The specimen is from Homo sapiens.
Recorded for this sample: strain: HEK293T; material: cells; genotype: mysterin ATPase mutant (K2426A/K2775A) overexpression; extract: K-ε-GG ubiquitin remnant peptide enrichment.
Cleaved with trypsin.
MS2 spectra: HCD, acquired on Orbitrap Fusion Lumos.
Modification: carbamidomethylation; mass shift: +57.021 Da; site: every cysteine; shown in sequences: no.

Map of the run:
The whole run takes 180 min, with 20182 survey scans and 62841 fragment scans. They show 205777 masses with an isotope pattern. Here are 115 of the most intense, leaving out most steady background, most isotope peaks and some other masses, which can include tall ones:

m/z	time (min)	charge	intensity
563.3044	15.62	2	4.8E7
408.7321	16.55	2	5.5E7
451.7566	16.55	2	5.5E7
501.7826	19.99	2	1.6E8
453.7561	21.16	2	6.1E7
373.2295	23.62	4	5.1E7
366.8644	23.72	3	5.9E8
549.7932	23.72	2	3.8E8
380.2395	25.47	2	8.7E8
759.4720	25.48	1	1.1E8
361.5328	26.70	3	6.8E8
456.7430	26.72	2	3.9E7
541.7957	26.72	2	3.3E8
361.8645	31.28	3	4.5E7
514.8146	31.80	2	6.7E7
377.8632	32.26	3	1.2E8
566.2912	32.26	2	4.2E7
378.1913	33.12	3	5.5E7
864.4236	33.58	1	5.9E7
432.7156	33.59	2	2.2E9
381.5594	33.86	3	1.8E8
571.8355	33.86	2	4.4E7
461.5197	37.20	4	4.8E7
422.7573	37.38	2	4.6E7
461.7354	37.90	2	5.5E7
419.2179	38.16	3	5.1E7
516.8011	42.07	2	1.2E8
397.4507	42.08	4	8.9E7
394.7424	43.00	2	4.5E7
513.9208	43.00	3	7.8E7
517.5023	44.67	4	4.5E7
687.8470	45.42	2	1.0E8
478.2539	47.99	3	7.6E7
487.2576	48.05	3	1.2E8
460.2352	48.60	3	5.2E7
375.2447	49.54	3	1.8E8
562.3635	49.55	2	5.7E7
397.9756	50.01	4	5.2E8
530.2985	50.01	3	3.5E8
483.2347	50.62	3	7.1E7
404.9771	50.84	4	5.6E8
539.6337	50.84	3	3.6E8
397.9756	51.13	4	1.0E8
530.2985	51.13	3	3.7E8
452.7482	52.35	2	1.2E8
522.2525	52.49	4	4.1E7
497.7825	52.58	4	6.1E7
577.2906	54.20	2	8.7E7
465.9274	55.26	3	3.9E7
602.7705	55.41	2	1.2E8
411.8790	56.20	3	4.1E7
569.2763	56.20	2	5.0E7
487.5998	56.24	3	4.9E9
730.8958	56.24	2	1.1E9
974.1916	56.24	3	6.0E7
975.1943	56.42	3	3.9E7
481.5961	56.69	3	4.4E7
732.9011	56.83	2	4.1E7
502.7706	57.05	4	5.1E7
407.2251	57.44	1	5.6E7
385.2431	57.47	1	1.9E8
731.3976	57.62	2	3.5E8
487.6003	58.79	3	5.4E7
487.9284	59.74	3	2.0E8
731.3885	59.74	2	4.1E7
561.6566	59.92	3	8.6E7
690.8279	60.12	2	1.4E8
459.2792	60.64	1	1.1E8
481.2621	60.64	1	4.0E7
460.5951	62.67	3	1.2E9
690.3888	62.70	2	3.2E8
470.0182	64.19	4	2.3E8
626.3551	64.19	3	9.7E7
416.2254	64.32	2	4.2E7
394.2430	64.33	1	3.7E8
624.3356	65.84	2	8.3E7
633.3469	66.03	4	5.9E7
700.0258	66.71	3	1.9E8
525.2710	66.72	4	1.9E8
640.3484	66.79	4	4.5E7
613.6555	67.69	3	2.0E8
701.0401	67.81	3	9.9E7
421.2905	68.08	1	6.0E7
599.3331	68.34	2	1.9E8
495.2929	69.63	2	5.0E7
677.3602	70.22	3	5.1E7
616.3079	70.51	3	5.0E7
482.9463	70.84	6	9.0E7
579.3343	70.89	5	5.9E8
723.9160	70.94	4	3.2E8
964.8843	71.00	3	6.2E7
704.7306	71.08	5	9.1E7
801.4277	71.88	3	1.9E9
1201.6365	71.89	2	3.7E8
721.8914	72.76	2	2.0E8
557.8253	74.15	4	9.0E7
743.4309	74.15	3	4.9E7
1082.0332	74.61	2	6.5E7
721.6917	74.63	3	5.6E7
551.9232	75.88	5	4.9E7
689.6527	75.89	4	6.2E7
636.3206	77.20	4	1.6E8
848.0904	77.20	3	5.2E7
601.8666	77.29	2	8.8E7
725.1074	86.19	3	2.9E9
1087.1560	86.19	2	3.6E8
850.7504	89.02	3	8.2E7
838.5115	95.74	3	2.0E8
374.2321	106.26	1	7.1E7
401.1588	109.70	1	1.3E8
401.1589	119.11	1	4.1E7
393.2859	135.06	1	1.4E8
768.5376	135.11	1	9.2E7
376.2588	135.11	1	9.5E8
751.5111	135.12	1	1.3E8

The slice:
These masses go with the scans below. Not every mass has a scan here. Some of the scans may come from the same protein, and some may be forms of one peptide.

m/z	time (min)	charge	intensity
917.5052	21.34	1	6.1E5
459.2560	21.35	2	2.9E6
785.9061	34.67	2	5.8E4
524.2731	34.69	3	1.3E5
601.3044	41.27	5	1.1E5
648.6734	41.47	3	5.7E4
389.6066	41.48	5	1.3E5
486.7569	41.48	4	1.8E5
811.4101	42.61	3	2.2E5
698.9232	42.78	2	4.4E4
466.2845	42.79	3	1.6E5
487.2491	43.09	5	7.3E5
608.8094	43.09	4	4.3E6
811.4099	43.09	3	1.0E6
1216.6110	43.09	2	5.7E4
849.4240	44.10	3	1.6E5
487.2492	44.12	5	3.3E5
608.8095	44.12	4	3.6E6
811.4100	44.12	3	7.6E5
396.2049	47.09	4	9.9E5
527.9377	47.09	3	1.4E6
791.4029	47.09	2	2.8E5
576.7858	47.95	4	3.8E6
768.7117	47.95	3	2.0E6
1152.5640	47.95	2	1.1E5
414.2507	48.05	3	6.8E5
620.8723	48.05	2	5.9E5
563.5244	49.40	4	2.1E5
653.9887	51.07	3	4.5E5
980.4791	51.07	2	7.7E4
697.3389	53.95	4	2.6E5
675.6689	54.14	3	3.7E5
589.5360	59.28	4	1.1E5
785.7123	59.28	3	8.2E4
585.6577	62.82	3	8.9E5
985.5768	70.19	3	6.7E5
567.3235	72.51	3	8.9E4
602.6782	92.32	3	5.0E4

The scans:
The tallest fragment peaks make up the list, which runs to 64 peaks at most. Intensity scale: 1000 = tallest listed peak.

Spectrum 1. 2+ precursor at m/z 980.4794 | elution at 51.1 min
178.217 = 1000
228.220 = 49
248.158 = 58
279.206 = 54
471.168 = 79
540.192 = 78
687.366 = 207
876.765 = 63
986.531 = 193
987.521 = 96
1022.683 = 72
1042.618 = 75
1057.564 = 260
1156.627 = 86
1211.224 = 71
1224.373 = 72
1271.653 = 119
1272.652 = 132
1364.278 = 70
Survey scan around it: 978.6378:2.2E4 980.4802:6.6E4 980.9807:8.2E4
Matched peaks:
248.158: y2 +TK
687.366: y6
986.531: y8 +GK(+114.04)
1057.564: y9 +A
1156.627: y10 +V
1271.653: y11 +D
471.168: b4-H2O
1272.652: y11 isotope
Top hit: EEETSIDVAGK(+114.04)PNEVTK
Match probability: 90%
From: Monocarboxylate transporter 1 (SLC16A1, P53985)

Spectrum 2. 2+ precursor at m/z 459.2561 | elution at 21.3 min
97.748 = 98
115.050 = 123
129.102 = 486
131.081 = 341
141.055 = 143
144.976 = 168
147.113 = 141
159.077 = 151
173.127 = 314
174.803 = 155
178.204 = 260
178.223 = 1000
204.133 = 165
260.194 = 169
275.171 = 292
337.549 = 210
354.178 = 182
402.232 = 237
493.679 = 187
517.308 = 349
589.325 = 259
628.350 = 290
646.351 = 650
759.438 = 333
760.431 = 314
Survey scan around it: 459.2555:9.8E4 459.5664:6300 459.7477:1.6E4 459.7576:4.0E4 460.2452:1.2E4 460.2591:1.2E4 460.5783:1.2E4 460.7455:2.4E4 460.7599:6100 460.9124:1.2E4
Matched peaks:
147.113: y1 +K
204.133: y2 +G
275.171: y3 +A
517.308: y4 +K(+114.04)
646.351: y5 +E
759.438: y6 +L
159.077: b2 +AS
129.102: y1-H2O
131.081: a2
Top hit: ASLEK(+114.04)AGK
Match probability: 99%
From: Monocarboxylate transporter 1 (SLC16A1, P53985)

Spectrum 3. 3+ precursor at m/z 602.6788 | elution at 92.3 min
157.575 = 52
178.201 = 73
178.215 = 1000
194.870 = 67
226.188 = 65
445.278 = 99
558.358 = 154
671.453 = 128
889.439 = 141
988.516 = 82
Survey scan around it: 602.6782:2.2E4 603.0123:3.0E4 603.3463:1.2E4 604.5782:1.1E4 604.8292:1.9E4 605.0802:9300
Matched peaks:
445.278: y5
558.358: y6 +I
671.453: y7 +I
889.439: b7
988.516: b8 +V
Top hit: MK(+114.04)LSSLDVFIIGAVAK
Match probability: 90%
From: Peroxisomal membrane protein PMP34 (SLC25A17, O43808)

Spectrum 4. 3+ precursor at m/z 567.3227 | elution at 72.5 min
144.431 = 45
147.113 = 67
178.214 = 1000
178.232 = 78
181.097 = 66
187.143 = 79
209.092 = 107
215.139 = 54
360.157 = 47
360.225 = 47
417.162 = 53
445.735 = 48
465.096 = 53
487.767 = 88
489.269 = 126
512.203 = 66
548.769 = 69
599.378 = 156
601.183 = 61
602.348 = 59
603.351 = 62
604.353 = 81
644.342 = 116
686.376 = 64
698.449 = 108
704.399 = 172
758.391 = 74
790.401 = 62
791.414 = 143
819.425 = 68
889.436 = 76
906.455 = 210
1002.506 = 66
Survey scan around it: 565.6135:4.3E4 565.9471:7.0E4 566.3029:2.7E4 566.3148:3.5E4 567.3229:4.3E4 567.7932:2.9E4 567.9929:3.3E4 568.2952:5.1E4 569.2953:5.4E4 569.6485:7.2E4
Matched peaks:
147.113: y1 +K
599.378: y5
698.449: y6 +V
758.391: b5
889.436: b6 +M
1002.506: b7 +I
704.399: b11-NH3++
Top hit: RPK(+114.04)FDMIVPILEK
Match probability: 90%
From: Scaffold protein ILK (ILK, Q13418)

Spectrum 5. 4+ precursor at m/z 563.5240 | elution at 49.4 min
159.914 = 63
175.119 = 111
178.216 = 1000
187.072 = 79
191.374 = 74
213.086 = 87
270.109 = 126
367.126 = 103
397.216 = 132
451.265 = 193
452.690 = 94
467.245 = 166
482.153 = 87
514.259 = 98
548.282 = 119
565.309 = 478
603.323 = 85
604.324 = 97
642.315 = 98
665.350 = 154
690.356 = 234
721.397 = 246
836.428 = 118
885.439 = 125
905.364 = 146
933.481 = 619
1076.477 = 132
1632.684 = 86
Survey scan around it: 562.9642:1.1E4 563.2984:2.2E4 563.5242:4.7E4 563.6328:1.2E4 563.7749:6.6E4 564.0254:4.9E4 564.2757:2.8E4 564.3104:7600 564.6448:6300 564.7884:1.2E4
Matched peaks:
175.119: y1 +R
451.265: y3 +YI
565.309: y4 +N
721.397: y6 +GV
836.428: y7 +D
933.481: y8 +P
467.245: y8++
665.350: y11++ +PGK(+114.04)
1076.477: b10
548.282: y4-NH3
905.364: b8-NH3
452.690: b8-H2O++
187.072: internal-GE
213.086: internal-PD
270.109: internal-PDG
Top hit: QDGESYKNPGK(+114.04)PDGVNYIR
Match probability: 80%
Lower-ranked matches: QDGESYK(+114.04)NPGKPDGVNYIR, probability 5%
The peaks do not settle the modification site.
From: Junctional adhesion molecule C (JAM3, Q9BX67)

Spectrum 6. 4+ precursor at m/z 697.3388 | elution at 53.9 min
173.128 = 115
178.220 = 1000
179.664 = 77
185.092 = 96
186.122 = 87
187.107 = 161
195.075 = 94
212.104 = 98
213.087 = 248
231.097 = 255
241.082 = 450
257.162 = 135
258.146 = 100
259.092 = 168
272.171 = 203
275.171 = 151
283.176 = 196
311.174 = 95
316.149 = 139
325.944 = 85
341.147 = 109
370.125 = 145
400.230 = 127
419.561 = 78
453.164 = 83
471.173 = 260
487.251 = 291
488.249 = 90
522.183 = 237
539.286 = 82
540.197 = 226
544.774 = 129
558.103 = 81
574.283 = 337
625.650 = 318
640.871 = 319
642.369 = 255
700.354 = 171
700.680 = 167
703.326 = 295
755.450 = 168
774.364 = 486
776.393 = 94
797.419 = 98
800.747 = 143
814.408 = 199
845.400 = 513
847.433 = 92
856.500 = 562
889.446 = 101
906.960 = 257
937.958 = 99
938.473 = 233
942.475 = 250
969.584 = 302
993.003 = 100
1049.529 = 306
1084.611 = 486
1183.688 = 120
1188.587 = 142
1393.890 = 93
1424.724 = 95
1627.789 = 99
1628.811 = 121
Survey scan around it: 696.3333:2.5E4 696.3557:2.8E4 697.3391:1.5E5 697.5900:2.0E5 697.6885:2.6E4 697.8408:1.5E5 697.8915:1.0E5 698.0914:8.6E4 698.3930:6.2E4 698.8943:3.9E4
Matched peaks:
275.171: y2 +QK
487.251: y4 +PD
574.283: y5 +S
703.326: y6 +E
774.364: y7 +A
845.400: y8 +A
1188.587: y10 +TK(+114.04)
1627.789: y14
814.408: y14++
906.960: y16++ +GK
942.475: y17++ +A
1049.529: y19++ +DV
259.092: b2 +EE
257.162: y2-H2O
258.146: y2-NH3
241.082: b2-H2O
370.125: b3-H2O
471.173: b4-H2O
231.097: a2
283.176: internal-GKP
316.149: internal-SID
341.147: internal-PNE
Top hit: EEETSIDVAGKPNEVTK(+114.04)AAESPDQK
Match probability: 99%
From: Monocarboxylate transporter 1 (SLC16A1, P53985)

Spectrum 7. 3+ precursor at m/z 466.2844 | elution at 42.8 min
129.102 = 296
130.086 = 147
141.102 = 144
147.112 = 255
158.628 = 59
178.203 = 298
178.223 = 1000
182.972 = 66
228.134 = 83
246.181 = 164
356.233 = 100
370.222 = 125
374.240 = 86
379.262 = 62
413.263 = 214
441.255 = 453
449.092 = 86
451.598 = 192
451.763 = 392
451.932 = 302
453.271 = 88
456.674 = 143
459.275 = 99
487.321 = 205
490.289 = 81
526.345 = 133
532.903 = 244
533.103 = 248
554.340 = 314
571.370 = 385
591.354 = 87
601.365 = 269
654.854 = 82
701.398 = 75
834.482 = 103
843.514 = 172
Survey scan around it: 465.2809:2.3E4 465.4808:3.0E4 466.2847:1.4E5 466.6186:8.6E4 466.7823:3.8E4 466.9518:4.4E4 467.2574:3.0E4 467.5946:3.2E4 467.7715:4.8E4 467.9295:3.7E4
Matched peaks:
147.112: y1 +K
246.181: y2 +V
374.240: y3 +Q
487.321: y4 +L
601.365: y5 +N
843.514: y6 +K(+114.04)
370.222: b3 +RVN
441.255: b4 +A
554.340: b5 +L
129.102: y1-H2O
130.086: y1-NH3
413.263: a4
526.345: a5
Top hit: RVNALK(+114.04)NLQVK
Match probability: 99%
From: Nucleosome assembly protein 1-like 1 (NAP1L1, P55209)

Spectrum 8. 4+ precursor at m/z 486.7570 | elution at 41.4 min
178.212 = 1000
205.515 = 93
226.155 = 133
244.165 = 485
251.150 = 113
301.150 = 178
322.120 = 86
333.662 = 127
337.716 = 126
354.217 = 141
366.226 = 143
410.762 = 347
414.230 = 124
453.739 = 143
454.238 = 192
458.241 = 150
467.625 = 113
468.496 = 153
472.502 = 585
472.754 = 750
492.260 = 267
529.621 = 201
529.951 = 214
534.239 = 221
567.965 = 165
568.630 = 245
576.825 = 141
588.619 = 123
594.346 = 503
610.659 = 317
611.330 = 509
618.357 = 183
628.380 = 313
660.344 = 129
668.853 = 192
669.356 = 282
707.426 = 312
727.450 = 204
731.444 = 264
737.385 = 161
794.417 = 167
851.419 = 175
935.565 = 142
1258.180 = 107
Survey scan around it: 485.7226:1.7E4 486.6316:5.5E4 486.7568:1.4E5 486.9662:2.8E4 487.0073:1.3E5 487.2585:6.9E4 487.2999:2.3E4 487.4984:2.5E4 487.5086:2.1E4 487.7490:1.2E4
Matched peaks:
244.165: y2 +PK
594.346: y5 +GRH
707.426: y6 +I
354.217: y6++
410.762: y7++ +L
611.330: y11++
668.853: y12++ +D
737.385: y13++ +H
529.621: y14+++ +L
567.965: y15+++ +D
226.155: y2-H2O
660.344: y12-NH3++
454.238: b3-NH3
529.951: y14+++ isotope
669.356: y12++ isotope
Top hit: K(+114.04)DLHDANTDLIGRHPK
Match probability: 99%
From: Monocarboxylate transporter 1 (SLC16A1, P53985)

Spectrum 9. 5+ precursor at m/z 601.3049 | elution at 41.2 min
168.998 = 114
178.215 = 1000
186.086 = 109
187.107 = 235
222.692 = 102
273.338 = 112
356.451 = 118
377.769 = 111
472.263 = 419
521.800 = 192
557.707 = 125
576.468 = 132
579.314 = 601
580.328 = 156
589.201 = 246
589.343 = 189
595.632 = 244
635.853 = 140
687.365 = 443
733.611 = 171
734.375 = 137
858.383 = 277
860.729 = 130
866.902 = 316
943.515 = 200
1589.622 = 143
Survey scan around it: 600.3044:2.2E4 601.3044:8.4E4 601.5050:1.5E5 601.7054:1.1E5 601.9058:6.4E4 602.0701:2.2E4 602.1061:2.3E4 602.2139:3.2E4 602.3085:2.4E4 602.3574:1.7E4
Matched peaks:
687.365: y6
943.515: y9 +AGK
472.263: y9++
521.800: y10++ +V
579.314: y11++ +D
635.853: y12++ +I
186.086: b2 +AN
866.902: b14++
858.383: b14-NH3++
Top hit: ANEQKKESK(+114.04)EEETSIDVAGKPNEVTK
Match probability: 20%
Lower-ranked matches: ANEQKK(+114.04)ESKEEETSIDVAGKPNEVTK, probability 20%; ANEQK(+114.04)KESKEEETSIDVAGKPNEVTK, probability 20%
The peaks do not settle the modification site.
From: Monocarboxylate transporter 1 (SLC16A1, P53985), if the peptide is right

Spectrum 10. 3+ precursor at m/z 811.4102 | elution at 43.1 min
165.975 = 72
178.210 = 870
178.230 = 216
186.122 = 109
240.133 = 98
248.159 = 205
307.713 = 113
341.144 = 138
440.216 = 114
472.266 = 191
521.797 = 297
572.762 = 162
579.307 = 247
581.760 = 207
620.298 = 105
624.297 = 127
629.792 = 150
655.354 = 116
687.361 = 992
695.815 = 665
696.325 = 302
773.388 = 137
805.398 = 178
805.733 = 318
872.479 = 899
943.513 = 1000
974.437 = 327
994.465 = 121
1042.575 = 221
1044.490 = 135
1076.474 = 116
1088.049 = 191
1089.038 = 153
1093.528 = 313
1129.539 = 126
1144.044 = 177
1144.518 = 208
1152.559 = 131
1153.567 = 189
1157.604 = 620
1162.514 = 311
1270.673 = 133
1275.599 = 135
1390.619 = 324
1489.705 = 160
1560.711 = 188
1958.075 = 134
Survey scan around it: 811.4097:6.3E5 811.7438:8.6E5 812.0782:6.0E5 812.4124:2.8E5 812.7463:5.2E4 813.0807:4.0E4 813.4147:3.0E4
Matched peaks:
248.159: y2 +TK
687.361: y6
872.479: y8 +GK
943.513: y9 +A
472.266: y9++
1042.575: y10 +V
521.797: y10++
1157.604: y11 +D
579.307: y11++
1270.673: y12 +I
1088.049: y19++
1152.559: y20++ +E
974.437: b7
1162.514: b9 +TS
581.760: b9++
1275.599: b10 +I
1390.619: b11 +D
695.815: b11++
1489.705: b12 +V
1560.711: b13 +A
1144.044: y20-NH3++
240.133: b2-H2O
1144.518: b9-H2O
572.762: b9-H2O++
629.792: b10-NH3++
805.398: prec-H2O+++
805.733: prec-NH3+++
186.122: internal-GK
341.144: internal-PNE
Top hit: KESK(+114.04)EEETSIDVAGKPNEVTK
Match probability: 98%
From: Monocarboxylate transporter 1 (SLC16A1, P53985)

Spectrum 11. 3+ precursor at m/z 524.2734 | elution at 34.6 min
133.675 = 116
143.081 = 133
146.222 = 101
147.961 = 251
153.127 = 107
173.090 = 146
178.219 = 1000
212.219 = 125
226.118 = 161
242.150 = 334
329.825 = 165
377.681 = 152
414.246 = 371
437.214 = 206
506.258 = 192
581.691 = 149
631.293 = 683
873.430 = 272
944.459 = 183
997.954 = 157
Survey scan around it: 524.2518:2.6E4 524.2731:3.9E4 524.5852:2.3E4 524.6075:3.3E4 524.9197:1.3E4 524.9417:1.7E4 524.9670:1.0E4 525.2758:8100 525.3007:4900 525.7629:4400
Matched peaks:
631.293: y8
873.430: y9 +K(+114.04)
437.214: y9++
944.459: y10 +A
143.081: b2 +AA
242.150: b3 +V
Top hit: AAVAATAAAK(+114.04)GNGGGGGR
Match probability: 90%
From: Very-long-chain (3R)-3-hydroxyacyl-CoA dehydratase 2 (HACD2, Q6Y1H2)

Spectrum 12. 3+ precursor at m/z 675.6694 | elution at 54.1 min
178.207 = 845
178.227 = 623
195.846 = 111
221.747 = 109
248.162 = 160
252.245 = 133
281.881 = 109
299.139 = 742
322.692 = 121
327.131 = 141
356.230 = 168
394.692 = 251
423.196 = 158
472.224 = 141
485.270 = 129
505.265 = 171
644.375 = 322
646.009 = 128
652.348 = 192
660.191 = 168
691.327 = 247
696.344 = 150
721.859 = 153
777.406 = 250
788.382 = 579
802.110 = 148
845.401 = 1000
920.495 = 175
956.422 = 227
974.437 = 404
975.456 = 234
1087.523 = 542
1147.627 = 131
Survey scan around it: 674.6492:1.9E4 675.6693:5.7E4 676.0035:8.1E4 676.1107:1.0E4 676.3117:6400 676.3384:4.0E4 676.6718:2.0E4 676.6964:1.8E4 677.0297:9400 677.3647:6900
Matched peaks:
248.162: y2 +TK
505.265: y4 +QE
691.327: y6 +GE
788.382: y7 +P
394.692: y7++
845.401: y8 +G
423.196: y8++
974.437: y9 +E
1087.523: y10 +L
327.131: b2 +YY
696.344: b5 +QQL
956.422: y9-H2O
777.406: y13-NH3++
299.139: a2
356.230: internal-LK(+114.04)
485.270: internal-K(+114.04)LE
Top hit: YYQQLK(+114.04)LEGPGEQETK
Match probability: 99%
From: Equilibrative nucleoside transporter 1 (SLC29A1, Q99808)

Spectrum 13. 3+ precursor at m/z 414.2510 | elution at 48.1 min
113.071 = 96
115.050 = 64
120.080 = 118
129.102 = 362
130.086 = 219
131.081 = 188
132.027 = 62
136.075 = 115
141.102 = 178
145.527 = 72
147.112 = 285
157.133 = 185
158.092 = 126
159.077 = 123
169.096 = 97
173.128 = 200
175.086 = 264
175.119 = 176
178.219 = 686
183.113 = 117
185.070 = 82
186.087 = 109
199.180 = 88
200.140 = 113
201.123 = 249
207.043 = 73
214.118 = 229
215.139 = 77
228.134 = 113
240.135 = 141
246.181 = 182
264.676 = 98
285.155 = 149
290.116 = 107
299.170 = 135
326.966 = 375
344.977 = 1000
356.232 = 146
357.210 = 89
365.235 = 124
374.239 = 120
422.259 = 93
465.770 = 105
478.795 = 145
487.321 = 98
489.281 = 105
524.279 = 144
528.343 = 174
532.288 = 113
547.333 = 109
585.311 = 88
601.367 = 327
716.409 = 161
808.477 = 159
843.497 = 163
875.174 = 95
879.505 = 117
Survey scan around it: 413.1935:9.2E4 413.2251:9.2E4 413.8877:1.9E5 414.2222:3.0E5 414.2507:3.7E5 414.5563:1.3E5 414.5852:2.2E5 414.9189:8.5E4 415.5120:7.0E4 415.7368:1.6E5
Against scan 7, the neutral mass is about 156.10 Da lighter. Shared peaks include scan 7's y1, y2, y3, y4, y5 and y6. Shifted by that mass: that scan's b3 to 214.118 (b2 here), b4 to 285.155 (b3 here).
Matched peaks:
147.112: y1 +K
246.181: y2 +V
374.239: y3 +Q
487.321: y4 +L
601.367: y5 +N
843.497: y6 +K(+114.04)
422.259: y6++
478.795: y7++ +L
214.118: b2 +VN
285.155: b3 +A
129.102: y1-H2O
130.086: y1-NH3
357.210: y3-NH3
489.281: b8-H2O++
299.170: internal-NAL
Top hit: VNALK(+114.04)NLQVK
Match probability: 99%
From: Nucleosome assembly protein 1-like 1 (NAP1L1, P55209)

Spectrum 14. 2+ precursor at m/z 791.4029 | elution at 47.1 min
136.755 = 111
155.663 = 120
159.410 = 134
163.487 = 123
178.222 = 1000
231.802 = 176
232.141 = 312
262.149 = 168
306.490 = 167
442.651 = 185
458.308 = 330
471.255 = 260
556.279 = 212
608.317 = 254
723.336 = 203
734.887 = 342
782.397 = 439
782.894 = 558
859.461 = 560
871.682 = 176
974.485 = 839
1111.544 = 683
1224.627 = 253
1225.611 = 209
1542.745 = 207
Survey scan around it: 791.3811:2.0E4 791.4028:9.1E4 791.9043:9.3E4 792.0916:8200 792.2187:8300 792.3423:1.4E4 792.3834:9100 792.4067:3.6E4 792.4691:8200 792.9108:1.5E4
Matched peaks:
232.141: y2 +GR
458.308: y4 +LI
859.461: y8
974.485: y9 +D
1111.544: y10 +H
556.279: y10++
1224.627: y11 +L
471.255: b3 +K(+114.04)DL
608.317: b4 +H
723.336: b5 +D
782.397: prec-H2O++
782.894: prec-NH3++
Top hit: K(+114.04)DLHDANTDLIGR
Match probability: 99%
From: Monocarboxylate transporter 1 (SLC16A1, P53985)

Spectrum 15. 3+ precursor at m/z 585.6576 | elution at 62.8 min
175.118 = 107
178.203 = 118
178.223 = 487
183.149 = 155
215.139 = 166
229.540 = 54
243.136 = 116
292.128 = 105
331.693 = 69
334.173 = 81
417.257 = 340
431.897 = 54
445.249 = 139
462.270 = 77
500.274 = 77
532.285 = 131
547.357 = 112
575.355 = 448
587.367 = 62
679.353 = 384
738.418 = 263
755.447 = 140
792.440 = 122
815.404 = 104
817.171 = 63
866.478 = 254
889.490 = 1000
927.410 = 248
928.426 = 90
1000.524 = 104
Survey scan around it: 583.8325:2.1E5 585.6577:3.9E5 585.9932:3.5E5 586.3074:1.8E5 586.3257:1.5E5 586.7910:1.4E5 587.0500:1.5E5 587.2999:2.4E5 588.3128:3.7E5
Matched peaks:
175.118: y1 +R
417.257: y2 +K(+114.04)
532.285: y3 +D
679.353: y4 +F
792.440: y5 +L
889.490: y6 +P
445.249: y6++
462.270: b4
575.355: b5 +L
738.418: b6 +Y
866.478: b7 +Q
1000.524: y7-NH3
500.274: y7-H2O++
547.357: a5
292.128: internal-YQ
Top hit: KYAVLYQPLFDK(+114.04)R
Match probability: 99%
From: Nucleosome assembly protein 1-like 1 (NAP1L1, P55209)

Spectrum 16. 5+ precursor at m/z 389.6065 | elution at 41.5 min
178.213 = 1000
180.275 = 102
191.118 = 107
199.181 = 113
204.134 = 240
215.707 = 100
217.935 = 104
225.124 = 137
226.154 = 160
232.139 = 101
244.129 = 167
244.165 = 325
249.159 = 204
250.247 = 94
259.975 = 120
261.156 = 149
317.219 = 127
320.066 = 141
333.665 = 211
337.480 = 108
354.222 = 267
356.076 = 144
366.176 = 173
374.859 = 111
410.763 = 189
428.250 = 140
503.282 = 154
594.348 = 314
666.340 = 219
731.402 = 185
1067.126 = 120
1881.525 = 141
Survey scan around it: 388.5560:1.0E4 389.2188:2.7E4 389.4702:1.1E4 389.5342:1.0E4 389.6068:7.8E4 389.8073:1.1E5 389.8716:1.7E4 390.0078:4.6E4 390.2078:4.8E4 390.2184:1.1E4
Same neutral mass as scan 8, at another charge and at about the same time. The peaks in common include scan 8's y2, y5, y6++ and y7++.
Matched peaks:
244.165: y2 +PK
191.118: y3++ +H
594.348: y5 +GR
354.222: y6++ +I
410.763: y7++ +L
226.154: y2-H2O
366.176: internal-DLH
Top hit: K(+114.04)DLHDANTDLIGRHPK
Match probability: 90%
From: Monocarboxylate transporter 1 (SLC16A1, P53985)

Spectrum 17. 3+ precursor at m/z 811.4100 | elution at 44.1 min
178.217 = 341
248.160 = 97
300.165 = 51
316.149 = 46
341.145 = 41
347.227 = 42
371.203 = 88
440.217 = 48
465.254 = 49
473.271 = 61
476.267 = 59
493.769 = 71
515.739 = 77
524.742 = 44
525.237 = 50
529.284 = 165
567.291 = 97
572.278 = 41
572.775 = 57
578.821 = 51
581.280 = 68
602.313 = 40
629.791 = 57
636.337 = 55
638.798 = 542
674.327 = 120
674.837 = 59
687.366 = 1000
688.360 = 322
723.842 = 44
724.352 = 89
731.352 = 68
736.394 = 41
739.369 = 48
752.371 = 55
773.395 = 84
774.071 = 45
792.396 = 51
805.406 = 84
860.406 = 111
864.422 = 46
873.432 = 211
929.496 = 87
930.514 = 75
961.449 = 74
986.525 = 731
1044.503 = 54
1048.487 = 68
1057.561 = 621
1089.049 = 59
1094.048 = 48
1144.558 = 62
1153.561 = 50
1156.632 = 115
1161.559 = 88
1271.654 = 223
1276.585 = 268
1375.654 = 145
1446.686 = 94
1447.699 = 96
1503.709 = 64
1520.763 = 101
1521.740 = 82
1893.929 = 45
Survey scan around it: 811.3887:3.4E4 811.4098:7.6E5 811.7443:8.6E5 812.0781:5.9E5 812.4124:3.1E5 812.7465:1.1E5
Compared with scan 1, this peptide measures about 472.26 Da heavier. The peaks in common include that scan's y2, y6, y8, y9, y10 and y11.
Matched peaks:
248.160: y2 +TK
347.227: y3 +V
476.267: y4 +E
687.366: y6 +PN
929.496: y7 +K(+114.04)
465.254: y7++
986.525: y8 +G
493.769: y8++
1057.561: y9 +A
529.284: y9++
1156.632: y10 +V
578.821: y10++
1271.654: y11 +D
636.337: y11++
736.394: y13++ +SI
473.271: b4
602.313: b5 +E
731.352: b6 +E
860.406: b7 +E
961.449: b8 +T
1048.487: b9 +S
524.742: b9++
1161.559: b10 +I
581.280: b10++
1276.585: b11 +D
638.798: b11++
1375.654: b12 +V
1446.686: b13 +A
723.842: b13++
1503.709: b14 +G
752.371: b14++
873.432: b15++ +K(+114.04)
515.739: b9-H2O++
572.278: b10-H2O++
572.775: b10-NH3++
629.791: b11-H2O++
864.422: b15-H2O++
805.406: prec-H2O+++
300.165: internal-GK(+114.04)
316.149: internal-SID
341.145: internal-PNE
371.203: internal-AGK(+114.04)
1447.699: b13 isotope
Top hit: KESKEEETSIDVAGK(+114.04)PNEVTK
Match probability: 99%
From: Monocarboxylate transporter 1 (SLC16A1, P53985)

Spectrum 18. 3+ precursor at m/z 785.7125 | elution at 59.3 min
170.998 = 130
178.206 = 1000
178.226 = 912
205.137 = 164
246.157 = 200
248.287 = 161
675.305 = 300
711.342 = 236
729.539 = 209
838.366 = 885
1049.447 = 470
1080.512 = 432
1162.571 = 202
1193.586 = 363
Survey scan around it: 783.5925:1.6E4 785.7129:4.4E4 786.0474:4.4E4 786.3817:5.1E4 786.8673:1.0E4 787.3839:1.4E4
Matched peaks:
246.157: y2 +AR
675.305: y6
838.366: y7 +Y
1080.512: y8 +K(+114.04)
1193.586: y9 +L
1049.447: b9
Top hit: DYQDNKADVILK(+114.04)YNADEAR
Match probability: 90%
From: Eukaryotic translation initiation factor 1A, X-chromosomal (EIF1AX, P47813) (or a close relative)

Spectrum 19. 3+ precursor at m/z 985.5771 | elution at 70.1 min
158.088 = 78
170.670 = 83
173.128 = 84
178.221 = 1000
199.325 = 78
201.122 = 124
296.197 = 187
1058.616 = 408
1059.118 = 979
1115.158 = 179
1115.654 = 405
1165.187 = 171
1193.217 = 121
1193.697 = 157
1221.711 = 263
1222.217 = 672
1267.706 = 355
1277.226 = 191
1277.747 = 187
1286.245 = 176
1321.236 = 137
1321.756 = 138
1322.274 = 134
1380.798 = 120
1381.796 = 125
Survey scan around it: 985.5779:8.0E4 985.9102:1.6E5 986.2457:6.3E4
Matched peaks:
1267.706: y10
1380.798: y11 +L
1058.616: y18++
1115.158: y19++ +L
1193.217: y21++ +GV
1221.711: y22++ +G
1321.236: y24++ +AQ
201.122: b2 +VT
1277.226: y23-NH3++
296.197: b3-H2O
173.128: a2
1059.118: y18++ isotope
1115.654: y19++ isotope
1222.217: y22++ isotope
1381.796: y11 isotope
Top hit: VTIAQGGVLPNIQAVLLPKKTESHK(+114.04)AK
Match probability: 35%
Lower-ranked matches: VTIAQGGVLPNIQAVLLPKK(+114.04)TESHKAK, probability 30%; VTIAQGGVLPNIQAVLLPK(+114.04)KTESHKAK, probability 20%
The peaks do not settle the modification site.
From: Histone H2A type 2-C (H2AC20, Q16777)

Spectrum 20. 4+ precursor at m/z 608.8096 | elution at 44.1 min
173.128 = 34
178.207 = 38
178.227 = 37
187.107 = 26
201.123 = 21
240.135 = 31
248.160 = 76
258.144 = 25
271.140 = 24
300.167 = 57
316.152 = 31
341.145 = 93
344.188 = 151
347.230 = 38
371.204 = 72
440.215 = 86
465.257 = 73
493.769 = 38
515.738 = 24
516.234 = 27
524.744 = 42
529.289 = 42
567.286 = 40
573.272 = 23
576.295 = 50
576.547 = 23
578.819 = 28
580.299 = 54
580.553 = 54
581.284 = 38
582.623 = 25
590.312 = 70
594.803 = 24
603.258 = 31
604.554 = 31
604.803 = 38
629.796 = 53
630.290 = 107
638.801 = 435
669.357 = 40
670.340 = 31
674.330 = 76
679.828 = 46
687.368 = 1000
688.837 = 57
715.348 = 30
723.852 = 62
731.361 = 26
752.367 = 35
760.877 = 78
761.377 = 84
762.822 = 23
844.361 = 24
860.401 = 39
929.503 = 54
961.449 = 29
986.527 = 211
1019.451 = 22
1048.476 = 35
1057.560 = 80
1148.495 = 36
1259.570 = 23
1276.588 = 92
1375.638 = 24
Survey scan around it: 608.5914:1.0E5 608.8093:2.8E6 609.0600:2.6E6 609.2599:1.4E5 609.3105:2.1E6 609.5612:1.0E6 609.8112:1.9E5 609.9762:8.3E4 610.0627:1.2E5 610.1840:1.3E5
The same neutral mass as scan 17, in a different charge state and at about the same time. The peaks in common include that scan's y6, y7, y7++, y8, y8++, y9, y9++ and y10++.
Matched peaks:
248.160: y2 +TK
347.230: y3 +V
590.312: y5 +NE
687.368: y6 +P
344.188: y6++
929.503: y7 +K(+114.04)
465.257: y7++
986.527: y8 +G
493.769: y8++
1057.560: y9 +A
529.289: y9++
578.819: y10++ +V
258.144: b2 +KE
731.361: b6
860.401: b7 +E
961.449: b8 +T
1048.476: b9 +S
524.744: b9++
581.284: b10++ +I
1276.588: b11 +D
638.801: b11++
723.852: b13++ +VA
752.367: b14++ +G
582.623: b15+++ +K(+114.04)
669.357: y6-H2O
670.340: y6-NH3
240.135: b2-H2O
515.738: b9-H2O++
516.234: b9-NH3++
1259.570: b11-NH3
629.796: b11-H2O++
630.290: b11-NH3++
679.828: b12-NH3++
715.348: b13-NH3++
604.554: prec-NH3++++
173.128: internal-SI-CO
201.123: internal-SI
300.167: internal-GK(+114.04)
316.152: internal-SID
341.145: internal-PNE
371.204: internal-AGK(+114.04)
440.215: internal-PNEV
604.803: prec-NH3++++ isotope
Top hit: KESKEEETSIDVAGK(+114.04)PNEVTK
Match probability: 99%
From: Monocarboxylate transporter 1 (SLC16A1, P53985)

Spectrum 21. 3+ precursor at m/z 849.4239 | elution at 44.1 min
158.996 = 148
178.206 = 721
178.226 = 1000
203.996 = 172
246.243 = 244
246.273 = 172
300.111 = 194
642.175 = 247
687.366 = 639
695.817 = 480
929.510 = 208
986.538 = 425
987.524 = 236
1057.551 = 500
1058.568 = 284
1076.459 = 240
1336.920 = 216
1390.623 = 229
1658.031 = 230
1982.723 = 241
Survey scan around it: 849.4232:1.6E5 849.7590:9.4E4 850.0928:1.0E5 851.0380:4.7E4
Matched peaks:
687.366: y6
929.510: y7 +K(+114.04)
986.538: y8 +G
1057.551: y9 +A
1390.623: b11
695.817: b11++
Top hit: K(+114.04)ESKEEETSIDVAGK(+114.04)PNEVTK
Match probability: 20%
Lower-ranked matches: KESK(+114.04)EEETSIDVAGK(+114.04)PNEVTK, probability 15%
The peaks do not settle the modification site.
From: Monocarboxylate transporter 1 (SLC16A1, P53985), if the peptide is right

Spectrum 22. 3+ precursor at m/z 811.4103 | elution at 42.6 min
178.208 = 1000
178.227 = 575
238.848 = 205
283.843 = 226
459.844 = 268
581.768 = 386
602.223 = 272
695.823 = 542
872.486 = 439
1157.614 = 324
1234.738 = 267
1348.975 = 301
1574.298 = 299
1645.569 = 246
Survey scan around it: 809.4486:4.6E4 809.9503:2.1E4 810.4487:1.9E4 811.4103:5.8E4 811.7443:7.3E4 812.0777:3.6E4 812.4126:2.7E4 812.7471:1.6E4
Matched peaks:
872.486: y8
1157.614: y11 +DVA
581.768: b9++
695.823: b11++ +ID
Top hit: K(+114.04)ESKEEETSIDVAGKPNEVTK
Match probability: 50%
Lower-ranked matches: KESK(+114.04)EEETSIDVAGKPNEVTK, probability 10%
The peaks do not settle the modification site.
From: Monocarboxylate transporter 1 (SLC16A1, P53985), if the peptide is right

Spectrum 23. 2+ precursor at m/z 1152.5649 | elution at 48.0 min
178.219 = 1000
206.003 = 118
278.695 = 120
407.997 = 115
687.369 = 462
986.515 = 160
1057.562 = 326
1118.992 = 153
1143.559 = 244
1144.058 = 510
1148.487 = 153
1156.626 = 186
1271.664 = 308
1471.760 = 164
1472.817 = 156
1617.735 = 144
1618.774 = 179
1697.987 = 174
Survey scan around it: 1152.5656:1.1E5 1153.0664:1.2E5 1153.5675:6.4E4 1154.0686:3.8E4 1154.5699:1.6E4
Relative to scan 17, the neutral mass is about 128.09 Da lighter. Recurring here: that scan's y6, y8, y9, y10 and y11. Moved by the same mass: that scan's b11 to 1148.487 (b10 here).
Matched peaks:
687.369: y6
986.515: y8 +GK(+114.04)
1057.562: y9 +A
1156.626: y10 +V
1271.664: y11 +D
1471.760: y13 +SI
1148.487: b10
1617.735: b14
1143.559: prec-H2O++
1144.058: prec-NH3++
Top hit: ESKEEETSIDVAGK(+114.04)PNEVTK
Match probability: 90%
From: Monocarboxylate transporter 1 (SLC16A1, P53985)

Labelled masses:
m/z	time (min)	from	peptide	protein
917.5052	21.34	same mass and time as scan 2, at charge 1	ASLEK(+114.04)AGK	SLC16A1
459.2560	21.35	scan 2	ASLEK(+114.04)AGK	SLC16A1
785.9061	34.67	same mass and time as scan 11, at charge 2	AAVAATAAAK(+114.04)GNGGGGGR	HACD2
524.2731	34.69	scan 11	AAVAATAAAK(+114.04)GNGGGGGR	HACD2
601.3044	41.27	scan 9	ANEQKKESK(+114.04)EEETSIDVAGKPNEVTK (only a guess)	SLC16A1, if the peptide is right
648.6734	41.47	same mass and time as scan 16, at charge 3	K(+114.04)DLHDANTDLIGRHPK	SLC16A1
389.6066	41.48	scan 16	K(+114.04)DLHDANTDLIGRHPK	SLC16A1
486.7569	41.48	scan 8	K(+114.04)DLHDANTDLIGRHPK	SLC16A1
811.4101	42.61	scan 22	K(+114.04)ESKEEETSIDVAGKPNEVTK (only a guess)	SLC16A1, if the peptide is right
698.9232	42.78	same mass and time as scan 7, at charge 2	RVNALK(+114.04)NLQVK	NAP1L1
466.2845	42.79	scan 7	RVNALK(+114.04)NLQVK	NAP1L1
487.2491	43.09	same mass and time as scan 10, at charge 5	KESK(+114.04)EEETSIDVAGKPNEVTK	SLC16A1
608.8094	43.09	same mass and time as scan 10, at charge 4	KESK(+114.04)EEETSIDVAGKPNEVTK	SLC16A1
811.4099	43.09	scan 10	KESK(+114.04)EEETSIDVAGKPNEVTK	SLC16A1
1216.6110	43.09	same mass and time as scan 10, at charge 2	KESK(+114.04)EEETSIDVAGKPNEVTK	SLC16A1
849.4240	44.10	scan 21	K(+114.04)ESKEEETSIDVAGK(+114.04)PNEVTK (only a guess)	SLC16A1, if the peptide is right
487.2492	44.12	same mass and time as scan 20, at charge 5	KESKEEETSIDVAGK(+114.04)PNEVTK	SLC16A1
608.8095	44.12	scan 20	KESKEEETSIDVAGK(+114.04)PNEVTK	SLC16A1
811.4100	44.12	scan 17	KESKEEETSIDVAGK(+114.04)PNEVTK	SLC16A1
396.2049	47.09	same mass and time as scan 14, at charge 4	K(+114.04)DLHDANTDLIGR	SLC16A1
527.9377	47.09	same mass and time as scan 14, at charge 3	K(+114.04)DLHDANTDLIGR	SLC16A1
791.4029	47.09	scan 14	K(+114.04)DLHDANTDLIGR	SLC16A1
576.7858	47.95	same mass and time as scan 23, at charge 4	ESKEEETSIDVAGK(+114.04)PNEVTK	SLC16A1
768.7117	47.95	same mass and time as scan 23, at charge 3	ESKEEETSIDVAGK(+114.04)PNEVTK	SLC16A1
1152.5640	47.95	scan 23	ESKEEETSIDVAGK(+114.04)PNEVTK	SLC16A1
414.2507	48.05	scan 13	VNALK(+114.04)NLQVK	NAP1L1
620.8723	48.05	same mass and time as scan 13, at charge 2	VNALK(+114.04)NLQVK	NAP1L1
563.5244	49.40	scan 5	QDGESYKNPGK(+114.04)PDGVNYIR (site uncertain)	JAM3
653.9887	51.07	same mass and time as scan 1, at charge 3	EEETSIDVAGK(+114.04)PNEVTK	SLC16A1
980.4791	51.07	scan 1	EEETSIDVAGK(+114.04)PNEVTK	SLC16A1
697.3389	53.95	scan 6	EEETSIDVAGKPNEVTK(+114.04)AAESPDQK	SLC16A1
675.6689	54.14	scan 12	YYQQLK(+114.04)LEGPGEQETK	SLC29A1
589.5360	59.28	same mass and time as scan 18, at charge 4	DYQDNKADVILK(+114.04)YNADEAR	EIF1AX (or a close relative)
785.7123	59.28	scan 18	DYQDNKADVILK(+114.04)YNADEAR	EIF1AX (or a close relative)
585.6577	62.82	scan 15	KYAVLYQPLFDK(+114.04)R	NAP1L1
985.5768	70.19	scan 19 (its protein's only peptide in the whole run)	VTIAQGGVLPNIQAVLLPKKTESHK(+114.04)AK (site uncertain)	H2AC20 (rests on one peptide)
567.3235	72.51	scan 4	RPK(+114.04)FDMIVPILEK	ILK
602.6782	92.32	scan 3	MK(+114.04)LSSLDVFIIGAVAK	SLC25A17

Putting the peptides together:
- Scans 1, 2, 6, 8, 10, 14, 16, 17, 20 and 23: 7 peptides of Monocarboxylate transporter 1 (SLC16A1, P53985). These scans cover residues 212-219, 224-239 and 459-487 of its 500 residues. Scans 9, 21 and 22 may belong here too.
- Scans 7, 13 and 15: 3 peptides of Nucleosome assembly protein 1-like 1 (NAP1L1, P55209). These scans cover residues 77-87 and 105-117 of its 391 residues.